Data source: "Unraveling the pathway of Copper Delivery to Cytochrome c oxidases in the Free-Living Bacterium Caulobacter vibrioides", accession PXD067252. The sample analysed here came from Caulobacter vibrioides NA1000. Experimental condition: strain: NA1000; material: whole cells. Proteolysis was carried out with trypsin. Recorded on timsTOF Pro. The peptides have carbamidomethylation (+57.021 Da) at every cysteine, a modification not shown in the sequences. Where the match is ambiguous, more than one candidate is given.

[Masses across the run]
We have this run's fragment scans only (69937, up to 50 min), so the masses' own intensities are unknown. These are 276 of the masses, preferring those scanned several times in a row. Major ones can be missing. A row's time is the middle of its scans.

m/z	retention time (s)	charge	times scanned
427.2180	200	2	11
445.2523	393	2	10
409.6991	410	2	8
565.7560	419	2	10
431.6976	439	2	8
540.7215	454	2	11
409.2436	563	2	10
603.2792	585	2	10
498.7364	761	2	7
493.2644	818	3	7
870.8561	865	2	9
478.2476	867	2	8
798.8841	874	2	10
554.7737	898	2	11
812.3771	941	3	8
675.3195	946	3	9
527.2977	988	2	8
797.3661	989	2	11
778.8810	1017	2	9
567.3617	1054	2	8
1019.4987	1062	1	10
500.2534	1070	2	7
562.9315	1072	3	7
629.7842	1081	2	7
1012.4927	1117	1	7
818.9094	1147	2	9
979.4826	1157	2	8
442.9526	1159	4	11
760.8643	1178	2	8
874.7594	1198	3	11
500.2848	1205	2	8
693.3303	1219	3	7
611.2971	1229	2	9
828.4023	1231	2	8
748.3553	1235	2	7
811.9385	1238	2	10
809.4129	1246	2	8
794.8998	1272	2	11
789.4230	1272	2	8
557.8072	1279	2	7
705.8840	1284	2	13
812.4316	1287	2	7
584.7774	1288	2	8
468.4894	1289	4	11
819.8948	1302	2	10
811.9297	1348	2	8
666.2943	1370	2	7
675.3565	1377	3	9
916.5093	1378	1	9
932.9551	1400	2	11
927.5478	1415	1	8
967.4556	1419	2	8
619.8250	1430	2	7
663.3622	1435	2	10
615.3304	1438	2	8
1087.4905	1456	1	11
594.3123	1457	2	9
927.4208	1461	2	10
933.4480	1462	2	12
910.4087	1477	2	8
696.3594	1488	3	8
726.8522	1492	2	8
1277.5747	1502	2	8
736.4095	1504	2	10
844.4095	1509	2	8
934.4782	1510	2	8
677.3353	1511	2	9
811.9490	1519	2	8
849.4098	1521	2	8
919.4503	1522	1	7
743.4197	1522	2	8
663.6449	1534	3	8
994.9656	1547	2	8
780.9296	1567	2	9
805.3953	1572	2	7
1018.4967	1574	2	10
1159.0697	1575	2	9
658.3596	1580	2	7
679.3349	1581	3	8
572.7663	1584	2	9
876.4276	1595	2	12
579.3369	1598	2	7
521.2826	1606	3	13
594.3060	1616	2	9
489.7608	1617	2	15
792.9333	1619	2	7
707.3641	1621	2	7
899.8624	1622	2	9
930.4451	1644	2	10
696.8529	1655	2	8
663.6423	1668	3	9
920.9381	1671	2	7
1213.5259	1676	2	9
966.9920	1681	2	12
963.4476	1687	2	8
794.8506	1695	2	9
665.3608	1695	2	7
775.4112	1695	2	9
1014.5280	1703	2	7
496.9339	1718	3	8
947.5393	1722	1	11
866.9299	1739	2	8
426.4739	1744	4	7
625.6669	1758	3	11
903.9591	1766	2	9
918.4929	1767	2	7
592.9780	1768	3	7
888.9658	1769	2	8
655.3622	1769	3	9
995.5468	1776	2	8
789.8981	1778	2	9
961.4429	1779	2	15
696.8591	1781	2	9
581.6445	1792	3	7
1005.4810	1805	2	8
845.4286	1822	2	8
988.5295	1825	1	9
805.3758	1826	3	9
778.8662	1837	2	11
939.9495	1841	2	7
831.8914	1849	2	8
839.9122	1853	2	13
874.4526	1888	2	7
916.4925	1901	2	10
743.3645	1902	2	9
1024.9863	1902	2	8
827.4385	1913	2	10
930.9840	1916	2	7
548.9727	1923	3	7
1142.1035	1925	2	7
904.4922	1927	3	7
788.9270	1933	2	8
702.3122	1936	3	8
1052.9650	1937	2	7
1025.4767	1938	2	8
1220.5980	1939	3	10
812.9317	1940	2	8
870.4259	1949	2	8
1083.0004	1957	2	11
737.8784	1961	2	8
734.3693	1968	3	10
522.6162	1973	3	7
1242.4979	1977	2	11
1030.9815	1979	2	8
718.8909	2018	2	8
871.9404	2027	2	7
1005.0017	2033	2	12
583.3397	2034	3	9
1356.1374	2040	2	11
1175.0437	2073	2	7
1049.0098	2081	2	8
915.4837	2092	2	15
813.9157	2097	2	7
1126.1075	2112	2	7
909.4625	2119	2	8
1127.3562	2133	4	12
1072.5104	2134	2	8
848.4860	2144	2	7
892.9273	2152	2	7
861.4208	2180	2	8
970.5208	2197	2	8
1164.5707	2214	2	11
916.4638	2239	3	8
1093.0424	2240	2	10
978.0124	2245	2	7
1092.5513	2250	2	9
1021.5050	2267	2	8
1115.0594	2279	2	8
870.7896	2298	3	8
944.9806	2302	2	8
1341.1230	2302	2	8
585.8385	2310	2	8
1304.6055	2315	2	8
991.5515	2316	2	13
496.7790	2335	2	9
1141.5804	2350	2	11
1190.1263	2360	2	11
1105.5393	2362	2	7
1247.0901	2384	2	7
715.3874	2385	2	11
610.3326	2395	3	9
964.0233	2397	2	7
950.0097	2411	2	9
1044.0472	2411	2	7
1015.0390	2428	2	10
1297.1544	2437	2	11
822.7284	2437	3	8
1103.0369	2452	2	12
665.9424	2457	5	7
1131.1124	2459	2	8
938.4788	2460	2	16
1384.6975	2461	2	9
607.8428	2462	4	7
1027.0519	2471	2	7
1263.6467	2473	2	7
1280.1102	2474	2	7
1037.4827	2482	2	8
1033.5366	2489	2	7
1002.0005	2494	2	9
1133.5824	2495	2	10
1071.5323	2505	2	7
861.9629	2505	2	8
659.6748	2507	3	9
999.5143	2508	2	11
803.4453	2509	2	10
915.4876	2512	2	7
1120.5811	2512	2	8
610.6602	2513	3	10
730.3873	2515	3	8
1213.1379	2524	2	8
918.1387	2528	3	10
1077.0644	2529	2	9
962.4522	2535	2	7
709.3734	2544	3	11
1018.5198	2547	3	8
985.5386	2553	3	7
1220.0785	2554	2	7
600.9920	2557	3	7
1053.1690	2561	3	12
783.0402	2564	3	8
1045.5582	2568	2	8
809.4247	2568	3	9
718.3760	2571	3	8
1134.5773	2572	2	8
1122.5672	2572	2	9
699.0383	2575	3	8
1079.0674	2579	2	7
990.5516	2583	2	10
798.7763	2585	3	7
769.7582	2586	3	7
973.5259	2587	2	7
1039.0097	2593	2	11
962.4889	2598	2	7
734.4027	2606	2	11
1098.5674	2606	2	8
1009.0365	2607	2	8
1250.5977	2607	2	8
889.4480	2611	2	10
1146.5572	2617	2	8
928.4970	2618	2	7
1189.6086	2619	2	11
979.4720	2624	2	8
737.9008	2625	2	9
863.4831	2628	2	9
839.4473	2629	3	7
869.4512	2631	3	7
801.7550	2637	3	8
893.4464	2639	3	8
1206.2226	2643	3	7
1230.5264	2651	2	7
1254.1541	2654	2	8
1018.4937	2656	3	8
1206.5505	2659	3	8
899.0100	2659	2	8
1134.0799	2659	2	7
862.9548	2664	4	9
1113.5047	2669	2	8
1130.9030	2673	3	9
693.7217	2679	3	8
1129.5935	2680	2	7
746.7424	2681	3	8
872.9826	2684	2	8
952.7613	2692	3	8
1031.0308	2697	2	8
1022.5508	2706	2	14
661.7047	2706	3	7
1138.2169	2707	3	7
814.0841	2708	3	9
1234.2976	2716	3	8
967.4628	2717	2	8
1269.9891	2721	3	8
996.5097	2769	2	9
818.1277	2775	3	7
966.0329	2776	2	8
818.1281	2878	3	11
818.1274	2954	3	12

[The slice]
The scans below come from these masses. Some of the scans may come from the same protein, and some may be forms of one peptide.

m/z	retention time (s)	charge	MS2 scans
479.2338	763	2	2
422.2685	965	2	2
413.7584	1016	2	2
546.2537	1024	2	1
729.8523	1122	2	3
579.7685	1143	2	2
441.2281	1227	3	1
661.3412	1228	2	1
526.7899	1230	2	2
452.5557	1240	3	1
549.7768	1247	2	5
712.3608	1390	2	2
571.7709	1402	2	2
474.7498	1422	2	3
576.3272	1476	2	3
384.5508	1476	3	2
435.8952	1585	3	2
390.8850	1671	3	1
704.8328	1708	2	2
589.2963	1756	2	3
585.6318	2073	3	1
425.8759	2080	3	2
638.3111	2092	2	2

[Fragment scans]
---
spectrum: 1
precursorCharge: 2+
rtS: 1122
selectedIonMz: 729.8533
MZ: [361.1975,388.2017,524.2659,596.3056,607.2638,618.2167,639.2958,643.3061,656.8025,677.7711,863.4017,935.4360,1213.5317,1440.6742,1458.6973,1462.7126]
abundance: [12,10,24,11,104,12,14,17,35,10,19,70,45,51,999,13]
First choice: RPNIDSHDYDVK
Posterior probability: 90%
From: Translation initiation factor IF-3 (infC, B8H312)
Fragment matches: {"524.2659": "y4", "596.3056": "b5", "607.2638": "b10^2", "639.2958": "y5", "656.8025": "b11^2", "863.4017": "y7", "935.4360": "b8", "1213.5317": "b10", "1458.6973": "p"}

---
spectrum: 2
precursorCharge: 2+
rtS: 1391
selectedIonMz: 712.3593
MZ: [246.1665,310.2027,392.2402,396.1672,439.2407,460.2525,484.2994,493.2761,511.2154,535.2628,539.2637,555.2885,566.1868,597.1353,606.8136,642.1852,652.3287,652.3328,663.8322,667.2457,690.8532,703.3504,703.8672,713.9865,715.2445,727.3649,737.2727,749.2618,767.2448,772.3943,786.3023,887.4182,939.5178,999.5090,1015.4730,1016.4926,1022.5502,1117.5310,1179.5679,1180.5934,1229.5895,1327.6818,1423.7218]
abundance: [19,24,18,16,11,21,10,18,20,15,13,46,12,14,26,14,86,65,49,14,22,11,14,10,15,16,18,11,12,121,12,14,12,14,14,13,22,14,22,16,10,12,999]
First choice: PPLTQDPQSVDAR
Posterior probability: 99%
From: Antitoxin SocA (socA, A0A0H3CCP8)
Fragment matches: {"460.2525": "y4", "652.3287": "b6", "663.8322": "y12^2", "703.3504": "p-H2O^2", "772.3943": "y7", "887.4182": "y8", "1015.4730": "y9", "1229.5895": "y11"}

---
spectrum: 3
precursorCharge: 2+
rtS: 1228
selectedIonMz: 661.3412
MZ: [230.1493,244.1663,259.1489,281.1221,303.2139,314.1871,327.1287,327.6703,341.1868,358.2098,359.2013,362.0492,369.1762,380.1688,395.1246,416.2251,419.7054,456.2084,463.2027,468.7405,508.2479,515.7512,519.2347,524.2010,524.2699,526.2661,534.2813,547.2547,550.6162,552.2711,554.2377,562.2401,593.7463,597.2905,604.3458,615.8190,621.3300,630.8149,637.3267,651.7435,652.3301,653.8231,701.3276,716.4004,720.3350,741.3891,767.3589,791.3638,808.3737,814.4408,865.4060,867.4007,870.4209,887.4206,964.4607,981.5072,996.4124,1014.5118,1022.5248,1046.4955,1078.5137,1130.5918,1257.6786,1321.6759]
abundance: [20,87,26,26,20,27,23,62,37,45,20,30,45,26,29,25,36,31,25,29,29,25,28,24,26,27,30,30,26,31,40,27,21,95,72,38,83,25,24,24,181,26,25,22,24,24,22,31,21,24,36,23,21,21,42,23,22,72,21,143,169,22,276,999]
First choice: KFGM(ox)THFVNPK
Posterior probability: 99%
From: S-(hydroxymethyl)glutathione dehydrogenase (CCNA_02601, A0A0H3CCJ0)
Fragment matches: {"244.1663": "y2", "259.1489": "b2-NH3", "341.1868": "y3-NH3", "358.2098": "y3", "463.2027": "b4-NH3", "597.2905": "y10^2", "604.3458": "y5", "652.3301": "p-H2O^2", "865.4060": "b7", "964.4607": "b8", "1014.5118": "b9-CH4SO", "1046.4955": "y9", "1078.5137": "b9", "1321.6759": "p"}

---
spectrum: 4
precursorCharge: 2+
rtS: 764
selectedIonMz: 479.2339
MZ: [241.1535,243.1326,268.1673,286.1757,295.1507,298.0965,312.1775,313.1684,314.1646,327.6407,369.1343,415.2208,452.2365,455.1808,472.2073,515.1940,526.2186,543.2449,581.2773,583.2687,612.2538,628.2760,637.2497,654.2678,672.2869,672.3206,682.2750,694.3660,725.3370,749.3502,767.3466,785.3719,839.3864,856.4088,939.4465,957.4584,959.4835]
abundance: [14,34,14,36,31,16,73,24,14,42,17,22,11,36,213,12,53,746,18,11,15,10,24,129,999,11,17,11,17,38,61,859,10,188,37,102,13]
First choice: TALEACHR
Posterior probability: 99%
From: S-(hydroxymethyl)glutathione dehydrogenase (CCNA_02601, A0A0H3CCJ0)
Fragment matches: {"243.1326": "int LE", "268.1673": "b3-H2O", "286.1757": "b3", "295.1507": "y2-NH3", "298.0965": "int CH", "312.1775": "y2", "327.6407": "y5-H2O^2", "369.1343": "int ACH", "415.2208": "b4", "455.1808": "y3-NH3", "472.2073": "y3", "526.2186": "y4-NH3", "543.2449": "y4", "628.2760": "b6-H2O", "672.2869": "y5", "785.3719": "y6", "839.3864": "y7-NH3", "856.4088": "y7", "957.4584": "p"}

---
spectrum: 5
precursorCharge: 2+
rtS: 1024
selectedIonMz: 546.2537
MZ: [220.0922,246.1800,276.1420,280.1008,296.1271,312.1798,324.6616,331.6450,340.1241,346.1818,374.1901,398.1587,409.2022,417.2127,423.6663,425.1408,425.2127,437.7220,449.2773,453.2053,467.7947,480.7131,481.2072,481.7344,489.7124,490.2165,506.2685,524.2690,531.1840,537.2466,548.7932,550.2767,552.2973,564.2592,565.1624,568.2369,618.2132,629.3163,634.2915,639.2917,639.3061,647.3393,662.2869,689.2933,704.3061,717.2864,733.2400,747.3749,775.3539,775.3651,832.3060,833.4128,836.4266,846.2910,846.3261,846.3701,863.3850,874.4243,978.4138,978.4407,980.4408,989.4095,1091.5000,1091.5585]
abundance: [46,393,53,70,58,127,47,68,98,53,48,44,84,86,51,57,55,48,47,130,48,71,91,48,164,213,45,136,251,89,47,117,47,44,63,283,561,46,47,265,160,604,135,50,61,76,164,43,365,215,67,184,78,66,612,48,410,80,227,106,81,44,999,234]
Against scan 1, this peptide measures about 367.20 Da lighter. The peaks in common include that scan's y4, y5 and y7. Moved by the same mass, divided by the ion's charge: scan 1's b8 to 568.2369 (b5 here), b10 to 846.3261 (b7 here), b10^2 to 423.6663 (b7^2 here).
First choice: IDSHDYDVK
Posterior probability: 95%
From: Translation initiation factor IF-3 (infC, B8H312)
Fragment matches: {"246.1800": "y2", "340.1241": "int DSH", "423.6663": "b7^2", "425.2127": "a4", "453.2053": "b4", "480.7131": "y8-H2O^2", "489.7124": "y8^2", "506.2685": "y4-H2O", "524.2690": "y4", "531.1840": "int HDYD", "537.2466": "p-H2O^2", "568.2369": "b5", "639.2917": "y5", "846.3261": "b7", "846.3701": "y7-NH3", "863.3850": "y7", "978.4138": "y8", "1091.5000": "p"}

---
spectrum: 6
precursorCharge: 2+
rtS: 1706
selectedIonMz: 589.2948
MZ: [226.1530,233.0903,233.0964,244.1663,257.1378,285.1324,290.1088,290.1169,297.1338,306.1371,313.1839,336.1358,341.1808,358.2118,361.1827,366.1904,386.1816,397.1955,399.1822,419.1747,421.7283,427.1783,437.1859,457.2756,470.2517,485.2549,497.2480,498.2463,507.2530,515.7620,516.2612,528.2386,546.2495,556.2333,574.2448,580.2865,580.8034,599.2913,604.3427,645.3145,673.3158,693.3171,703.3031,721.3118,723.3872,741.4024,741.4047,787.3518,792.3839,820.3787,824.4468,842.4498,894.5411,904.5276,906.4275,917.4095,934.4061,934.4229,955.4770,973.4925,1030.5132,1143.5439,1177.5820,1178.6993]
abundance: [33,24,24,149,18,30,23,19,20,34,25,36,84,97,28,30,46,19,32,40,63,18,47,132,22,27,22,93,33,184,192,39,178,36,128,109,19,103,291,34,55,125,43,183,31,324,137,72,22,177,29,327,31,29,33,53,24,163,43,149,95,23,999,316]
Against scan 3, the neutral mass is about 144.09 Da lighter. Shared peaks include that scan's y2, y3 and y5. Shifted by that mass: scan 3's b7 to 721.3118 (b6 here), b8 to 820.3787 (b7 here), b9 to 934.4229 (b8 here).
First choice: FGMTHFVNPK
Posterior probability: 99%
From: S-(hydroxymethyl)glutathione dehydrogenase (CCNA_02601, A0A0H3CCJ0)
Fragment matches: {"226.1530": "y2-H2O", "233.0964": "int MT", "244.1663": "y2", "257.1378": "int HF-CO", "285.1324": "int HF", "290.1169": "int GMT", "336.1358": "b3", "341.1808": "y3-NH3", "358.2118": "y3", "386.1816": "int THF", "419.1747": "b4-H2O", "421.7283": "y7^2", "427.1783": "int GMTH", "437.1859": "b4", "457.2756": "y4", "498.2463": "int HFVN", "507.2530": "y9-NH3^2", "515.7620": "y9^2", "516.2612": "y9^2 13C", "546.2495": "a5", "556.2333": "b5-H2O", "574.2448": "b5", "580.2865": "p-H2O^2", "604.3427": "y5", "693.3171": "a6", "703.3031": "b6-H2O", "721.3118": "b6", "741.4047": "y6", "792.3839": "a7", "820.3787": "b7", "824.4468": "y7-H2O", "842.4498": "y7", "906.4275": "a8", "934.4229": "b8", "955.4770": "y8-H2O", "973.4925": "y8", "1030.5132": "y9", "1177.5820": "p"}

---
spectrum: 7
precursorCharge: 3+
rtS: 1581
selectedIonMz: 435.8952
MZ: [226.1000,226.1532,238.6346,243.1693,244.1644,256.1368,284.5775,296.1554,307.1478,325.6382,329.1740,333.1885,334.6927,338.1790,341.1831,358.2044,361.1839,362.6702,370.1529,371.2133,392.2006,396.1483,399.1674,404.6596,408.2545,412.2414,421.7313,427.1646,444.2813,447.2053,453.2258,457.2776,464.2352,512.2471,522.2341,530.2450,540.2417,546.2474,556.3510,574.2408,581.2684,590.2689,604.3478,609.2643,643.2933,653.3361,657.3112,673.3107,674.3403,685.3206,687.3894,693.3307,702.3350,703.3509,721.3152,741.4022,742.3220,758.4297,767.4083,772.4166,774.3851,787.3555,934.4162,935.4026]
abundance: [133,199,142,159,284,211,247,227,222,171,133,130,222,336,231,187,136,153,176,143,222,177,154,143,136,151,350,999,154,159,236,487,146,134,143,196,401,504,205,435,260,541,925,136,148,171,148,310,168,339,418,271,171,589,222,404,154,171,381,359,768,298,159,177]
Compared with scan 3, this peptide measures about 16.00 Da lighter. The peaks in common include that scan's y2, y3 and y5.
First choice: KFGMTHFVNPK
Posterior probability: 99%
From: S-(hydroxymethyl)glutathione dehydrogenase (CCNA_02601, A0A0H3CCJ0)
Fragment matches: {"226.1532": "y2-H2O", "244.1644": "y2", "333.1885": "b3", "341.1831": "y3-NH3", "358.2044": "y3", "361.1839": "int FVN", "370.1529": "int MTH", "421.7313": "y7^2", "447.2053": "b4-NH3", "457.2776": "y4", "464.2352": "b4", "604.3478": "y5", "653.3361": "p^2", "674.3403": "a6", "685.3206": "b6-NH3", "702.3350": "b6", "741.4022": "y6"}

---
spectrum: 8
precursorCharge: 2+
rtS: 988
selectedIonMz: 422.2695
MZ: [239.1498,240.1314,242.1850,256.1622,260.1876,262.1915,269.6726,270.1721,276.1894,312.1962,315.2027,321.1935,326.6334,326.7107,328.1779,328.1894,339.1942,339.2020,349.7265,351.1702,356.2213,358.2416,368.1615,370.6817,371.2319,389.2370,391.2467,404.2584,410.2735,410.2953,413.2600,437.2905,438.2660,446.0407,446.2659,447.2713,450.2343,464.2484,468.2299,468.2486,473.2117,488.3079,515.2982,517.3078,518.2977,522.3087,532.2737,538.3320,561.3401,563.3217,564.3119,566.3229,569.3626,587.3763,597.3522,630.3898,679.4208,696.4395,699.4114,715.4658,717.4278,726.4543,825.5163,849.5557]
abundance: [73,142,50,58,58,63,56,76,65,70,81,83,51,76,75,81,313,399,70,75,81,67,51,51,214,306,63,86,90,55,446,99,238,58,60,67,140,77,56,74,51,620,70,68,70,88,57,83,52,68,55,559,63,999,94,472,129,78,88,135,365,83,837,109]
First choice: QKVVELK
Posterior probability: 95%
From: Translation initiation factor IF-3 (infC, B8H312)
Fragment matches: {"239.1498": "b2-H2O", "240.1314": "b2-NH3", "242.1850": "y2-H2O", "328.1894": "int VVE", "339.2020": "b3-NH3", "349.7265": "y6-NH3^2", "358.2416": "y6^2", "371.2319": "y3-H2O", "389.2370": "y3", "413.2600": "p-H2O^2", "437.2905": "b4-H2O", "438.2660": "b4-NH3", "488.3079": "y4", "566.3229": "b5-H2O", "569.3626": "y5-H2O", "587.3763": "y5", "679.4208": "b6-H2O", "715.4658": "y6"}

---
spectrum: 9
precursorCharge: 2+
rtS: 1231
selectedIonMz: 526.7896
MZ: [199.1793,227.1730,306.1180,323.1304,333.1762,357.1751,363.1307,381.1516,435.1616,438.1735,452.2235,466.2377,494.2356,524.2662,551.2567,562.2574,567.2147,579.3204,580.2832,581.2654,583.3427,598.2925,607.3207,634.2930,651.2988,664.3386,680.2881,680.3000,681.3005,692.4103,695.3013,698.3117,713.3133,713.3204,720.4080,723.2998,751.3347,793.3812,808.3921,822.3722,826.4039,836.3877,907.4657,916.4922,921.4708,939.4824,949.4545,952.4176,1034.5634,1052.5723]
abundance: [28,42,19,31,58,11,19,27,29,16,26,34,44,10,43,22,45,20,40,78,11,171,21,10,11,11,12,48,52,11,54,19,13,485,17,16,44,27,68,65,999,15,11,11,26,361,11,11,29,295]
First choice: LLIDQHGEK
Posterior probability: 99%
From: Translation initiation factor IF-3 (infC, B8H312)
Fragment matches: {"199.1793": "a2", "227.1730": "b2", "333.1762": "y3", "357.1751": "int IDQ", "381.1516": "int DQH", "438.1735": "int DQHG", "452.2235": "y4-H2O", "494.2356": "int IDQH", "580.2832": "y5-H2O", "581.2654": "y5-NH3", "583.3427": "b5", "598.2925": "y5", "692.4103": "a6", "713.3204": "y6", "720.4080": "b6", "808.3921": "y7-H2O", "826.4039": "y7", "921.4708": "y8-H2O", "939.4824": "y8", "1052.5723": "p"}

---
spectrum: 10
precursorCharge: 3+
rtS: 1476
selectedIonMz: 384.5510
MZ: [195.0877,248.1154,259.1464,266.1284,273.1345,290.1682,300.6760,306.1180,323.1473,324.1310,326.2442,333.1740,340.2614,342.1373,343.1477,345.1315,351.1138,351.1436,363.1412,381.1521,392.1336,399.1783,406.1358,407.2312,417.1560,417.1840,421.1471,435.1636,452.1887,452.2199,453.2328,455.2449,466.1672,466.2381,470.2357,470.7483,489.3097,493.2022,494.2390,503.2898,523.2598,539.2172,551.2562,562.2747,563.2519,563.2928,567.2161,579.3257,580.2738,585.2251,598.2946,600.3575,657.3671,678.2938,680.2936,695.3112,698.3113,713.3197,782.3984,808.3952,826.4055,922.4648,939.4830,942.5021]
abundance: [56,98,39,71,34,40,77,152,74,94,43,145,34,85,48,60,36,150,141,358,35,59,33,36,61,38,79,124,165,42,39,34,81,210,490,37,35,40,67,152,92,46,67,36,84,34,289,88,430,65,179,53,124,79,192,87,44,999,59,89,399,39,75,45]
Relative to scan 9, this peptide measures about 99.07 Da heavier. Recurring here: scan 9's y3, y5, y6, y7 and y8. Moved by the same mass: scan 9's b2 to 326.2442 (b3 here).
First choice: VLLIDQHGEK
Posterior probability: 99%
From: Translation initiation factor IF-3 (infC, B8H312)
Fragment matches: {"195.0877": "int HG", "306.1180": "int HGE-H2O", "323.1473": "int QHG", "324.1310": "int HGE", "326.2442": "b3", "333.1740": "y3", "340.2614": "int LLI", "381.1521": "int DQH", "452.1887": "int QHGE", "470.2357": "y4", "494.2390": "int IDQH", "598.2946": "y5", "695.3112": "y6-H2O", "713.3197": "y6", "808.3952": "y7-H2O", "826.4055": "y7", "922.4648": "y8-NH3", "939.4830": "y8"}

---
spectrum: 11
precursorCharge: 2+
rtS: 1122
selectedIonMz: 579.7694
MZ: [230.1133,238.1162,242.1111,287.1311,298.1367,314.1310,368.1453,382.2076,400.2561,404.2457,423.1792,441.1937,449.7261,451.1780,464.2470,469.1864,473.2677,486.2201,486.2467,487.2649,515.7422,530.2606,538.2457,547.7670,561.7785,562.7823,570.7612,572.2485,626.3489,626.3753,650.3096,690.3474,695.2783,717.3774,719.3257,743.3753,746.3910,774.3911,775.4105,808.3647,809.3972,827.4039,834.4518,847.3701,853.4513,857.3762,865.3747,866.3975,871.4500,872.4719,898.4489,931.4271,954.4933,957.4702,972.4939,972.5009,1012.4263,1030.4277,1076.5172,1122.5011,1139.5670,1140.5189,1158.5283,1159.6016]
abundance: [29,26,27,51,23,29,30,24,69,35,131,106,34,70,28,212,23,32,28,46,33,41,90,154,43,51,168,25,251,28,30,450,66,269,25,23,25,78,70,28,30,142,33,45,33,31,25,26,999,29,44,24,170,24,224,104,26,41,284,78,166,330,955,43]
First choice: EMAHPELGM(ox)K
Posterior probability: 99%
From: Translation initiation factor IF-3 (infC, B8H312)
Fragment matches: {"400.2561": "y4-CH4SO", "441.1937": "a4", "449.7261": "y8^2", "451.1780": "b4-H2O", "464.2470": "y4", "469.1864": "b4", "547.7670": "p-CH4SO^2", "570.7612": "p-H2O^2", "626.3489": "y6-CH4SO", "690.3474": "y6", "695.2783": "b6", "808.3647": "b7", "809.3972": "y7-H2O", "827.4039": "y7", "847.3701": "b8-H2O", "865.3747": "b8", "898.4489": "y8", "1012.4263": "b9", "1158.5283": "p"}

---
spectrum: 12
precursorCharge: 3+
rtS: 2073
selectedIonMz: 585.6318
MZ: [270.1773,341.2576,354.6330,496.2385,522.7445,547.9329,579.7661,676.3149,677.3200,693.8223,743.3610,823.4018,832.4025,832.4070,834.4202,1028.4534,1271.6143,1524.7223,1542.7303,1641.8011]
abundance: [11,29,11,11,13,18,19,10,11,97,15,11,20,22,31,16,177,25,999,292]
First choice: IVGVDINPDREEWGR
Posterior probability: 99%
From: S-(hydroxymethyl)glutathione dehydrogenase (CCNA_02601, A0A0H3CCJ0)
Fragment matches: {"270.1773": "b3", "522.7445": "y8^2", "579.7661": "y9^2", "676.3149": "y5", "693.8223": "y11^2", "743.3610": "y12^2", "832.4070": "y6", "1271.6143": "y10", "1524.7223": "y13-H2O", "1542.7303": "y13", "1641.8011": "y14"}

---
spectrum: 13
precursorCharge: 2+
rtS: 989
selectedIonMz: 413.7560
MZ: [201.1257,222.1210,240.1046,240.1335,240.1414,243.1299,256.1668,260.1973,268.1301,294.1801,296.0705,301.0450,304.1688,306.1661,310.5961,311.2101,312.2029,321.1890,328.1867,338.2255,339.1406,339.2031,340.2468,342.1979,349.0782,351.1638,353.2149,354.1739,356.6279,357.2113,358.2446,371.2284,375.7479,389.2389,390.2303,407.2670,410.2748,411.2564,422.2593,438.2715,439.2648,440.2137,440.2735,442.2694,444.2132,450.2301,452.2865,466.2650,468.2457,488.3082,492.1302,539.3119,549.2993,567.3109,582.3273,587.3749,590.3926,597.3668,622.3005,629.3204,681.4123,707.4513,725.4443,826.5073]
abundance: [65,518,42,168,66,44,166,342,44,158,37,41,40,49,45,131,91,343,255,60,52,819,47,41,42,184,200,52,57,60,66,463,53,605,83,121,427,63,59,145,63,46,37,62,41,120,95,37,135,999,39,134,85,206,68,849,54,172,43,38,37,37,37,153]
Compared with scan 8, the neutral mass is about 17.03 Da lighter. Shared peaks include that scan's y3, y4, y5 and y6^2.
First choice: (pyro)-QKVVELK
Posterior probability: 99%
From: Translation initiation factor IF-3 (infC, B8H312)
Fragment matches: {"222.1210": "b2-H2O", "240.1335": "b2", "260.1973": "y2", "311.2101": "a3", "321.1890": "b3-H2O", "328.1867": "int VVE", "339.2031": "b3", "358.2446": "y6^2", "371.2284": "y3-H2O", "389.2389": "y3", "410.2748": "a4", "438.2715": "b4", "488.3082": "y4", "549.2993": "b5-H2O", "567.3109": "b5", "587.3749": "y5", "826.5073": "p"}

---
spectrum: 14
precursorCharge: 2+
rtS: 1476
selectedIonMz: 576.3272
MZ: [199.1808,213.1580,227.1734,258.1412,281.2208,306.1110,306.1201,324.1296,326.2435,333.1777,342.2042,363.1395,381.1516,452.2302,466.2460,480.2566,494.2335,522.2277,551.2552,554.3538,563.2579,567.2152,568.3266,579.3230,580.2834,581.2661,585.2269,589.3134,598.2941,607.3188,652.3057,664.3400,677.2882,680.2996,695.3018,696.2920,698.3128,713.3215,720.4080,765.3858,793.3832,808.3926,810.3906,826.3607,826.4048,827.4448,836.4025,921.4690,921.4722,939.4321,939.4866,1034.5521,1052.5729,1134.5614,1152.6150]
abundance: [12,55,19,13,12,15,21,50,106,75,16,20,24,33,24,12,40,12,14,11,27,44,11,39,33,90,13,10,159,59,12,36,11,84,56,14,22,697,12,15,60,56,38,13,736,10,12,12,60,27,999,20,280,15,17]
The same neutral mass as scan 10, at another charge and at about the same time. The peaks in common include scan 10's b3, y3, y5, y6, y7 and y8.
First choice: VLLIDQHGEK
Posterior probability: 99%
From: Translation initiation factor IF-3 (infC, B8H312)
Fragment matches: {"199.1808": "int LL-CO", "213.1580": "b2", "227.1734": "int LL", "258.1412": "y2-H2O", "306.1201": "int HGE-H2O", "324.1296": "int HGE", "326.2435": "b3", "333.1777": "y3", "342.2042": "int LID", "381.1516": "int DQH", "494.2335": "int IDQH", "554.3538": "b5", "580.2834": "y5-H2O", "581.2661": "y5-NH3", "598.2941": "y5", "696.2920": "y6-NH3", "713.3215": "y6", "808.3926": "y7-H2O", "826.4048": "y7", "921.4722": "y8-H2O", "939.4866": "y8", "1052.5729": "y9"}

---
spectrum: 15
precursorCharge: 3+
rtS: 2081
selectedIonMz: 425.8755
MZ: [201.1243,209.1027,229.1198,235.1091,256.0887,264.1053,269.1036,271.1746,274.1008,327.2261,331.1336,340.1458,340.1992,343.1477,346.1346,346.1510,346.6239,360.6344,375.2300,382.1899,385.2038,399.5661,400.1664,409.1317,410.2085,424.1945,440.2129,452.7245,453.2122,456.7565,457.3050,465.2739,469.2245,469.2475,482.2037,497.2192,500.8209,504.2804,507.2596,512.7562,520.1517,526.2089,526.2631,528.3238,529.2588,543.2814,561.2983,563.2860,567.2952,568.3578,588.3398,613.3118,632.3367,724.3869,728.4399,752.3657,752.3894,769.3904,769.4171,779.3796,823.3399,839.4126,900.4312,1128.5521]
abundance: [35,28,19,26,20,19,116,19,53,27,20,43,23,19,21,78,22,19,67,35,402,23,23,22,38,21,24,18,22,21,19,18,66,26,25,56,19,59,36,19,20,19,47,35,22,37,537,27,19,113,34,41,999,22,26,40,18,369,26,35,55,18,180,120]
First choice: FDLMHAGESIR
Posterior probability: 99%
From: S-(hydroxymethyl)glutathione dehydrogenase (CCNA_02601, A0A0H3CCJ0)
Fragment matches: {"201.1243": "int SI", "209.1027": "int HA", "229.1198": "int DL", "235.1091": "a2", "271.1746": "y2-NH3", "274.1008": "int GES", "340.1458": "int MHA", "375.2300": "y3", "382.1899": "int LMH", "385.2038": "y7^2", "497.2192": "int DLMH", "504.2804": "y4", "507.2596": "y9^2", "543.2814": "y5-H2O", "561.2983": "y5", "632.3367": "y6", "752.3657": "y7-NH3", "769.3904": "y7", "900.4312": "y8", "1128.5521": "y10"}

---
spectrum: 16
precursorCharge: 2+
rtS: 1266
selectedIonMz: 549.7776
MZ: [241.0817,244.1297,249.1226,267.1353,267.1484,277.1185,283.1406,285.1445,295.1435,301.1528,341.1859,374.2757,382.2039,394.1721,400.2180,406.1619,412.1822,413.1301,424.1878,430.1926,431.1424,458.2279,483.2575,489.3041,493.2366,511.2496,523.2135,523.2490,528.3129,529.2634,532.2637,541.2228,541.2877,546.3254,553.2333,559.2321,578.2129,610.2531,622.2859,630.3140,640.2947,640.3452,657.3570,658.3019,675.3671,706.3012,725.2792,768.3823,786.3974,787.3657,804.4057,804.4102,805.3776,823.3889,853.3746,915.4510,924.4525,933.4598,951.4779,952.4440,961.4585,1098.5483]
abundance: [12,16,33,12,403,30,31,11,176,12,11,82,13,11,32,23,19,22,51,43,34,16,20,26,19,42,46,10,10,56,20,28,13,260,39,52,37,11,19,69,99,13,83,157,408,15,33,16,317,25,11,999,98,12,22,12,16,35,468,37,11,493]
First choice: FFEEGDKVK
Posterior probability: 99%
From: Translation initiation factor IF-3 (infC, B8H312)
Fragment matches: {"244.1297": "int DK", "249.1226": "int FE-CO", "267.1484": "a2", "277.1185": "int FE", "295.1435": "b2", "301.1528": "int GDK", "374.2757": "y3", "400.2180": "int GDKV", "406.1619": "int FEE", "424.1878": "b3", "430.1926": "int EGDK", "431.1424": "int EEGD", "489.3041": "y4", "528.3129": "y5-H2O", "546.3254": "y5", "553.2333": "b4", "610.2531": "b5", "657.3570": "y6-H2O", "675.3671": "y6", "725.2792": "b6", "786.3974": "y7-H2O", "804.4102": "y7", "853.3746": "b7", "924.4525": "a8", "933.4598": "y8-H2O", "951.4779": "y8", "952.4440": "b8", "1098.5483": "p"}

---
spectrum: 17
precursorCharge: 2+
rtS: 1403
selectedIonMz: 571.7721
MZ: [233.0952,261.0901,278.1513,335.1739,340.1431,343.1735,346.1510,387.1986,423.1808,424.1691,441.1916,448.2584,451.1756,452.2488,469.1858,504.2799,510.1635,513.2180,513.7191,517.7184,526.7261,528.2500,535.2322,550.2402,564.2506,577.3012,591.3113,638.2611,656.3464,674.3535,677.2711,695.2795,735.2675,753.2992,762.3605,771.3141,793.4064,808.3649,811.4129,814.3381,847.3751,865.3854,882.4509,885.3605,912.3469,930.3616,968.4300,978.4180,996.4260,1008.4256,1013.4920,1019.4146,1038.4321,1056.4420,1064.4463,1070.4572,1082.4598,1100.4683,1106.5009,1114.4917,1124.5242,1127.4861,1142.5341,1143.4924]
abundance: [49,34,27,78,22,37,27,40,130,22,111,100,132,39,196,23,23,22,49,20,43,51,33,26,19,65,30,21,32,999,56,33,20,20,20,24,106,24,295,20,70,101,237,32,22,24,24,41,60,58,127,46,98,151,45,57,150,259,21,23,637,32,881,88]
Compared with scan 11, this peptide measures about 15.99 Da lighter. Shared peaks include that scan's b4, b6, b7 and b8. Moved by the same mass: that scan's b9 to 996.4260, y4 to 448.2584, y6 to 674.3535, y7 to 811.4129, y8 to 882.4509.
First choice: EMAHPELGMK
Posterior probability: 99%
From: Translation initiation factor IF-3 (infC, B8H312)
Fragment matches: {"233.0952": "a2", "261.0901": "b2", "278.1513": "y2", "335.1739": "y3", "340.1431": "int MAH", "441.1916": "a4", "448.2584": "y4", "451.1756": "b4-H2O", "469.1858": "b4", "528.2500": "int PELGM", "577.3012": "y5", "656.3464": "y6-H2O", "674.3535": "y6", "677.2711": "b6-H2O", "695.2795": "b6", "793.4064": "y7-H2O", "808.3649": "b7", "811.4129": "y7", "847.3751": "b8-H2O", "865.3854": "b8", "882.4509": "y8", "968.4300": "a9", "978.4180": "b9-H2O", "996.4260": "b9", "1013.4920": "y9", "1142.5341": "p"}

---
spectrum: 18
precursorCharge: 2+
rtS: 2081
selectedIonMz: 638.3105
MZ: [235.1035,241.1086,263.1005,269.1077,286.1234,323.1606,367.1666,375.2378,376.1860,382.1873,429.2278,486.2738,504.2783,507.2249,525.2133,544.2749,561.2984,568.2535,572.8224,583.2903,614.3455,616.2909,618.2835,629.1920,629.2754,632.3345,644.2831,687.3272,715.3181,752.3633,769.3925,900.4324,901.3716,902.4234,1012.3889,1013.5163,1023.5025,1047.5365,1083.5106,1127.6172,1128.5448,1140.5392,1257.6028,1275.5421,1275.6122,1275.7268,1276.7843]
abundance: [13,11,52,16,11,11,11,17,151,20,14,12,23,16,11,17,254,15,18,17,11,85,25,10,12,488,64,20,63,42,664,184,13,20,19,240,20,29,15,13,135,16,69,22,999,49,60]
Same neutral mass as scan 15, in a different charge state and at about the same time. Shared peaks include scan 15's y3, y4, y5, y6, y7, y8 and y10.
First choice: FDLMHAGESIR
Posterior probability: 99%
From: S-(hydroxymethyl)glutathione dehydrogenase (CCNA_02601, A0A0H3CCJ0)
Fragment matches: {"235.1035": "a2", "241.1086": "int MH-CO", "263.1005": "b2", "269.1077": "int MH", "375.2378": "y3", "376.1860": "b3", "382.1873": "int LMH", "504.2783": "y4", "507.2249": "b4", "544.2749": "y5-NH3", "561.2984": "y5", "616.2909": "a5", "632.3345": "y6", "644.2831": "b5", "687.3272": "a6", "715.3181": "b6", "752.3633": "y7-NH3", "769.3925": "y7", "900.4324": "y8", "1013.5163": "y9", "1128.5448": "y10", "1275.6122": "p"}

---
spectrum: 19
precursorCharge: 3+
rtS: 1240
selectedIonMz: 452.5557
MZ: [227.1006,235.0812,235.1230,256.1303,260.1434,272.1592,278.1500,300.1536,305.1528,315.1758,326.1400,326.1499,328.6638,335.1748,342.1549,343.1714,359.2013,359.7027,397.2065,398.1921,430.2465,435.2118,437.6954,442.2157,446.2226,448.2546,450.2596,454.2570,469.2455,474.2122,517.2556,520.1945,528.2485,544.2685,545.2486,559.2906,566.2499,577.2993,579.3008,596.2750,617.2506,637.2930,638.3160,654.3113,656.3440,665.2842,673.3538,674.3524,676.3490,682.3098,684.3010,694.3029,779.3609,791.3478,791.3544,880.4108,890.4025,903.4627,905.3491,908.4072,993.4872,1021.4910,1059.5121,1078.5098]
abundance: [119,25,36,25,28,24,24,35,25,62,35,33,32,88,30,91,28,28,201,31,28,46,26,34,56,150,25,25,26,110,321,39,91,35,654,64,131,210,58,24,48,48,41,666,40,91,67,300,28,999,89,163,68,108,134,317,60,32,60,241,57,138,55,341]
Compared with scan 17, the neutral mass is about 213.12 Da heavier. The peaks in common include scan 17's y2, y3, y4, y5 and y6. Moved by the same mass: that scan's b2 to 474.2122 (b4 here), b4 to 682.3098 (b6 here), b6 to 908.4072 (b8 here), b7 to 1021.4910 (b9 here), b8 to 1078.5098 (b10 here).
First choice: GREMAHPELGMK
Posterior probability: 99%
From: Translation initiation factor IF-3 (infC, B8H312)
Fragment matches: {"227.1006": "int PE", "260.1434": "y2-H2O", "278.1500": "y2", "300.1536": "int ELG", "315.1758": "a3", "335.1748": "y3", "343.1714": "b3", "397.2065": "y7-H2O^2", "430.2465": "y4-H2O", "448.2546": "y4", "474.2122": "b4", "517.2556": "a5", "528.2485": "int PELGM", "545.2486": "b5", "559.2906": "y5-H2O", "577.2993": "y5", "596.2750": "b11-H2O^2", "654.3113": "a6", "656.3440": "y6-H2O", "665.2842": "b6-NH3", "674.3524": "y6", "682.3098": "b6", "779.3609": "b7", "880.4108": "a8", "908.4072": "b8", "993.4872": "a9", "1021.4910": "b9", "1078.5098": "b10"}

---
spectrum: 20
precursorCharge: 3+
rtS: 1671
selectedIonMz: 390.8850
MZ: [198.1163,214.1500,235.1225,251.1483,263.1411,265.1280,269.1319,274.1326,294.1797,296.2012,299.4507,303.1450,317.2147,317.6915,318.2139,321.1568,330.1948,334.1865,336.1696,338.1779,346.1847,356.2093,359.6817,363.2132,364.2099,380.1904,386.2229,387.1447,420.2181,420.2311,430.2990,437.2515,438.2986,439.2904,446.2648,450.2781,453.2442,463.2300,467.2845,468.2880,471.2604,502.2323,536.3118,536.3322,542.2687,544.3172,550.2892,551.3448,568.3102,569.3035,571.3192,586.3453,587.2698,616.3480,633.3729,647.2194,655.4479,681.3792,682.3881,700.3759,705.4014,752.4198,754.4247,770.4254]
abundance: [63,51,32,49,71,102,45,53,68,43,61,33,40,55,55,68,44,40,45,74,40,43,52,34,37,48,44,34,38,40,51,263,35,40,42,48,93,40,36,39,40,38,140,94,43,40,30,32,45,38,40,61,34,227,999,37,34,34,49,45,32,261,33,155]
First choice: FGPVHPVVYR
Posterior probability: 99%
From: Antitoxin SocA (socA, A0A0H3CCP8)
Fragment matches: {"321.1568": "y2-NH3", "334.1865": "int PVH", "338.1779": "y2", "420.2181": "y3-NH3", "437.2515": "y3", "536.3118": "y4", "616.3480": "y5-NH3", "633.3729": "y5", "770.4254": "y6"}

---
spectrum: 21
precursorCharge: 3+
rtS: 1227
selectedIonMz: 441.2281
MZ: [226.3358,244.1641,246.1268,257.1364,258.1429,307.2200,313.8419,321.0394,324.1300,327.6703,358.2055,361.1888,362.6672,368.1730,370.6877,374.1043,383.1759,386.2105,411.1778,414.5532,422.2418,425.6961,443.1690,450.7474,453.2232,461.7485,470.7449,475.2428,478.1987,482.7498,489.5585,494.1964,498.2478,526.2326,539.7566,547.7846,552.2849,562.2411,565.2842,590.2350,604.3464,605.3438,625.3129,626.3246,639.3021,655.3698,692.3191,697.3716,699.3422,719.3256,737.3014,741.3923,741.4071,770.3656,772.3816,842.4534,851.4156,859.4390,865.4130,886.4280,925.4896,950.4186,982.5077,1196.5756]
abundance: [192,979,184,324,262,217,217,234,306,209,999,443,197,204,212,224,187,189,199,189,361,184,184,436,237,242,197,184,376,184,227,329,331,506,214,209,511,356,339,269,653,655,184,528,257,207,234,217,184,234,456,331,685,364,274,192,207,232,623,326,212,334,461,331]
Same neutral mass as scan 3, at another charge and at about the same time. The peaks in common include scan 3's b7, y2, y3 and y5.
First choice: KFGM(ox)THFVNPK
Posterior probability: 99%
From: S-(hydroxymethyl)glutathione dehydrogenase (CCNA_02601, A0A0H3CCJ0)
Fragment matches: {"244.1641": "y2", "358.2055": "y3", "361.1888": "int FVN", "443.1690": "int GM(ox)TH", "498.2478": "int HFVN", "539.7566": "b9^2", "604.3464": "y5", "741.4071": "y6", "842.4534": "y7", "865.4130": "b7", "925.4896": "y8-CH4SO", "982.5077": "y9-CH4SO"}

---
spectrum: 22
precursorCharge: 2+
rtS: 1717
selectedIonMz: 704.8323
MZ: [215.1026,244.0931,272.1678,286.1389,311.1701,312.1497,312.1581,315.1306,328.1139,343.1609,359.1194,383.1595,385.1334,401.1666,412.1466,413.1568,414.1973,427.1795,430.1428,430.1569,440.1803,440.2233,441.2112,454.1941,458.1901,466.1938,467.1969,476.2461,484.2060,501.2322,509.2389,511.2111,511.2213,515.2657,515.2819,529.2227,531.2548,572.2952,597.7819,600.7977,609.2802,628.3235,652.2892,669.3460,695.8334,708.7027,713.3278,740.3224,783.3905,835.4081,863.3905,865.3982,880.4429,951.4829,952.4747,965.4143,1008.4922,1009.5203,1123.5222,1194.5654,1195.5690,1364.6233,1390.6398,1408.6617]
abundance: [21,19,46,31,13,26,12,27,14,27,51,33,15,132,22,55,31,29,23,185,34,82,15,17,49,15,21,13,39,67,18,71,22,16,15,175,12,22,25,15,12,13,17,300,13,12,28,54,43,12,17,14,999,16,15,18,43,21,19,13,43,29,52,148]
First choice: VDADGAPNPGGWPR
Posterior probability: 99%
From: SURF1-like protein (CCNA_01847, A0A0H3CAG2)
Fragment matches: {"215.1026": "b2", "244.0931": "int ADG", "272.1678": "y2", "286.1389": "b3", "315.1306": "int ADGA", "359.1194": "int DADG", "383.1595": "b4-H2O", "401.1666": "b4", "440.1803": "b5-H2O", "458.1901": "b5", "476.2461": "y9^2", "501.2322": "a6", "511.2111": "b6-H2O", "515.2657": "y4", "529.2227": "b6", "572.2952": "y5", "597.7819": "y12^2", "609.2802": "int PNPGGW", "669.3460": "y6", "695.8334": "p-H2O^2", "740.3224": "b8", "783.3905": "y7", "880.4429": "y8", "951.4829": "y9", "1008.4922": "y10", "1123.5222": "y11", "1194.5654": "y12", "1408.6617": "p"}

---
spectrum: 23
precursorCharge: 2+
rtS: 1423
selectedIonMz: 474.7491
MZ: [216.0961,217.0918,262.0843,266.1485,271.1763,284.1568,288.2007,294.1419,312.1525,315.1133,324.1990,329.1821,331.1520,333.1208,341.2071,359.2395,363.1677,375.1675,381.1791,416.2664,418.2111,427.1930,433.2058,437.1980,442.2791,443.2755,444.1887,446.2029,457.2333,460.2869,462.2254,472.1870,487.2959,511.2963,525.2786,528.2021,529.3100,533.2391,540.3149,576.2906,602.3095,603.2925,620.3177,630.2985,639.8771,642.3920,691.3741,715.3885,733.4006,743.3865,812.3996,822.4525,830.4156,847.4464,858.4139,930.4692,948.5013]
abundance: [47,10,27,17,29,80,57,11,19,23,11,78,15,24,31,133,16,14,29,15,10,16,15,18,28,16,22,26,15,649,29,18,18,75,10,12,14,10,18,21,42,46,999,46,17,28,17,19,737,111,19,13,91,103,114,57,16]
First choice: TNLCTAIR
Posterior probability: 99%
From: S-(hydroxymethyl)glutathione dehydrogenase (CCNA_02601, A0A0H3CCJ0)
Fragment matches: {"216.0961": "b2", "262.0843": "int CT", "271.1763": "y2-NH3", "288.2007": "y2", "312.1525": "b3-NH3", "315.1133": "int CTA-H2O", "329.1821": "b3", "333.1208": "int CTA", "359.2395": "y3", "375.1675": "int LCT", "442.2791": "y4-H2O", "446.2029": "int LCTA", "460.2869": "y4", "472.1870": "b4-NH3", "602.3095": "y5-H2O", "603.2925": "y5-NH3", "620.3177": "y5", "715.3885": "y6-H2O", "733.4006": "y6", "830.4156": "y7-NH3", "847.4464": "y7"}

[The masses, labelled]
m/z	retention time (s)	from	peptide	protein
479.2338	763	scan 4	TALEACHR	S-(hydroxymethyl)glutathione dehydrogenase (A0A0H3CCJ0)
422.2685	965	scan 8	QKVVELK	infC
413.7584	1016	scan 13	(pyro)-QKVVELK	infC
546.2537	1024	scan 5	IDSHDYDVK	infC
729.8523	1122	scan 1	RPNIDSHDYDVK	infC
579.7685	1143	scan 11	EMAHPELGM(ox)K	infC
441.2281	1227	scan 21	KFGM(ox)THFVNPK	S-(hydroxymethyl)glutathione dehydrogenase (A0A0H3CCJ0)
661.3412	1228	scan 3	KFGM(ox)THFVNPK	S-(hydroxymethyl)glutathione dehydrogenase (A0A0H3CCJ0)
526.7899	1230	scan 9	LLIDQHGEK	infC
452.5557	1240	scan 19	GREMAHPELGMK	infC
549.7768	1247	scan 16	FFEEGDKVK	infC
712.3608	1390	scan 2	PPLTQDPQSVDAR	socA
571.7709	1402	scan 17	EMAHPELGMK	infC
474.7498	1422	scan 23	TNLCTAIR	S-(hydroxymethyl)glutathione dehydrogenase (A0A0H3CCJ0)
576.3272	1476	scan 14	VLLIDQHGEK	infC
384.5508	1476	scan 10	VLLIDQHGEK	infC
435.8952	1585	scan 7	KFGMTHFVNPK	S-(hydroxymethyl)glutathione dehydrogenase (A0A0H3CCJ0)
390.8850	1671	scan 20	FGPVHPVVYR	socA
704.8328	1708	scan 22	VDADGAPNPGGWPR	SURF1-like protein (A0A0H3CAG2)
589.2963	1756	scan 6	FGMTHFVNPK	S-(hydroxymethyl)glutathione dehydrogenase (A0A0H3CCJ0)
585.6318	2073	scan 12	IVGVDINPDREEWGR	S-(hydroxymethyl)glutathione dehydrogenase (A0A0H3CCJ0)
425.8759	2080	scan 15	FDLMHAGESIR	S-(hydroxymethyl)glutathione dehydrogenase (A0A0H3CCJ0)
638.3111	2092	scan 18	FDLMHAGESIR	S-(hydroxymethyl)glutathione dehydrogenase (A0A0H3CCJ0)

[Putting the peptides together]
- Scans 1, 5, 8, 9, 10, 11, 13, 14, 16, 17 and 19: 8 peptides of Translation initiation factor IF-3 (infC, B8H312). These scans cover residues 21-30, 85-91, 96-107, 114-122 and 129-140 of its 173 residues.
- Scans 2 and 20: 2 peptides of Antitoxin SocA (socA, A0A0H3CCP8). These scans cover residues 2-14 and 65-74 of its 188 residues.
- Scans 3, 4, 6, 7, 12, 15, 18, 21 and 23: 6 peptides of S-(hydroxymethyl)glutathione dehydrogenase (CCNA_02601, A0A0H3CCJ0). These scans cover residues 103-110, 214-239, 272-279 and 354-364 of its 369 residues.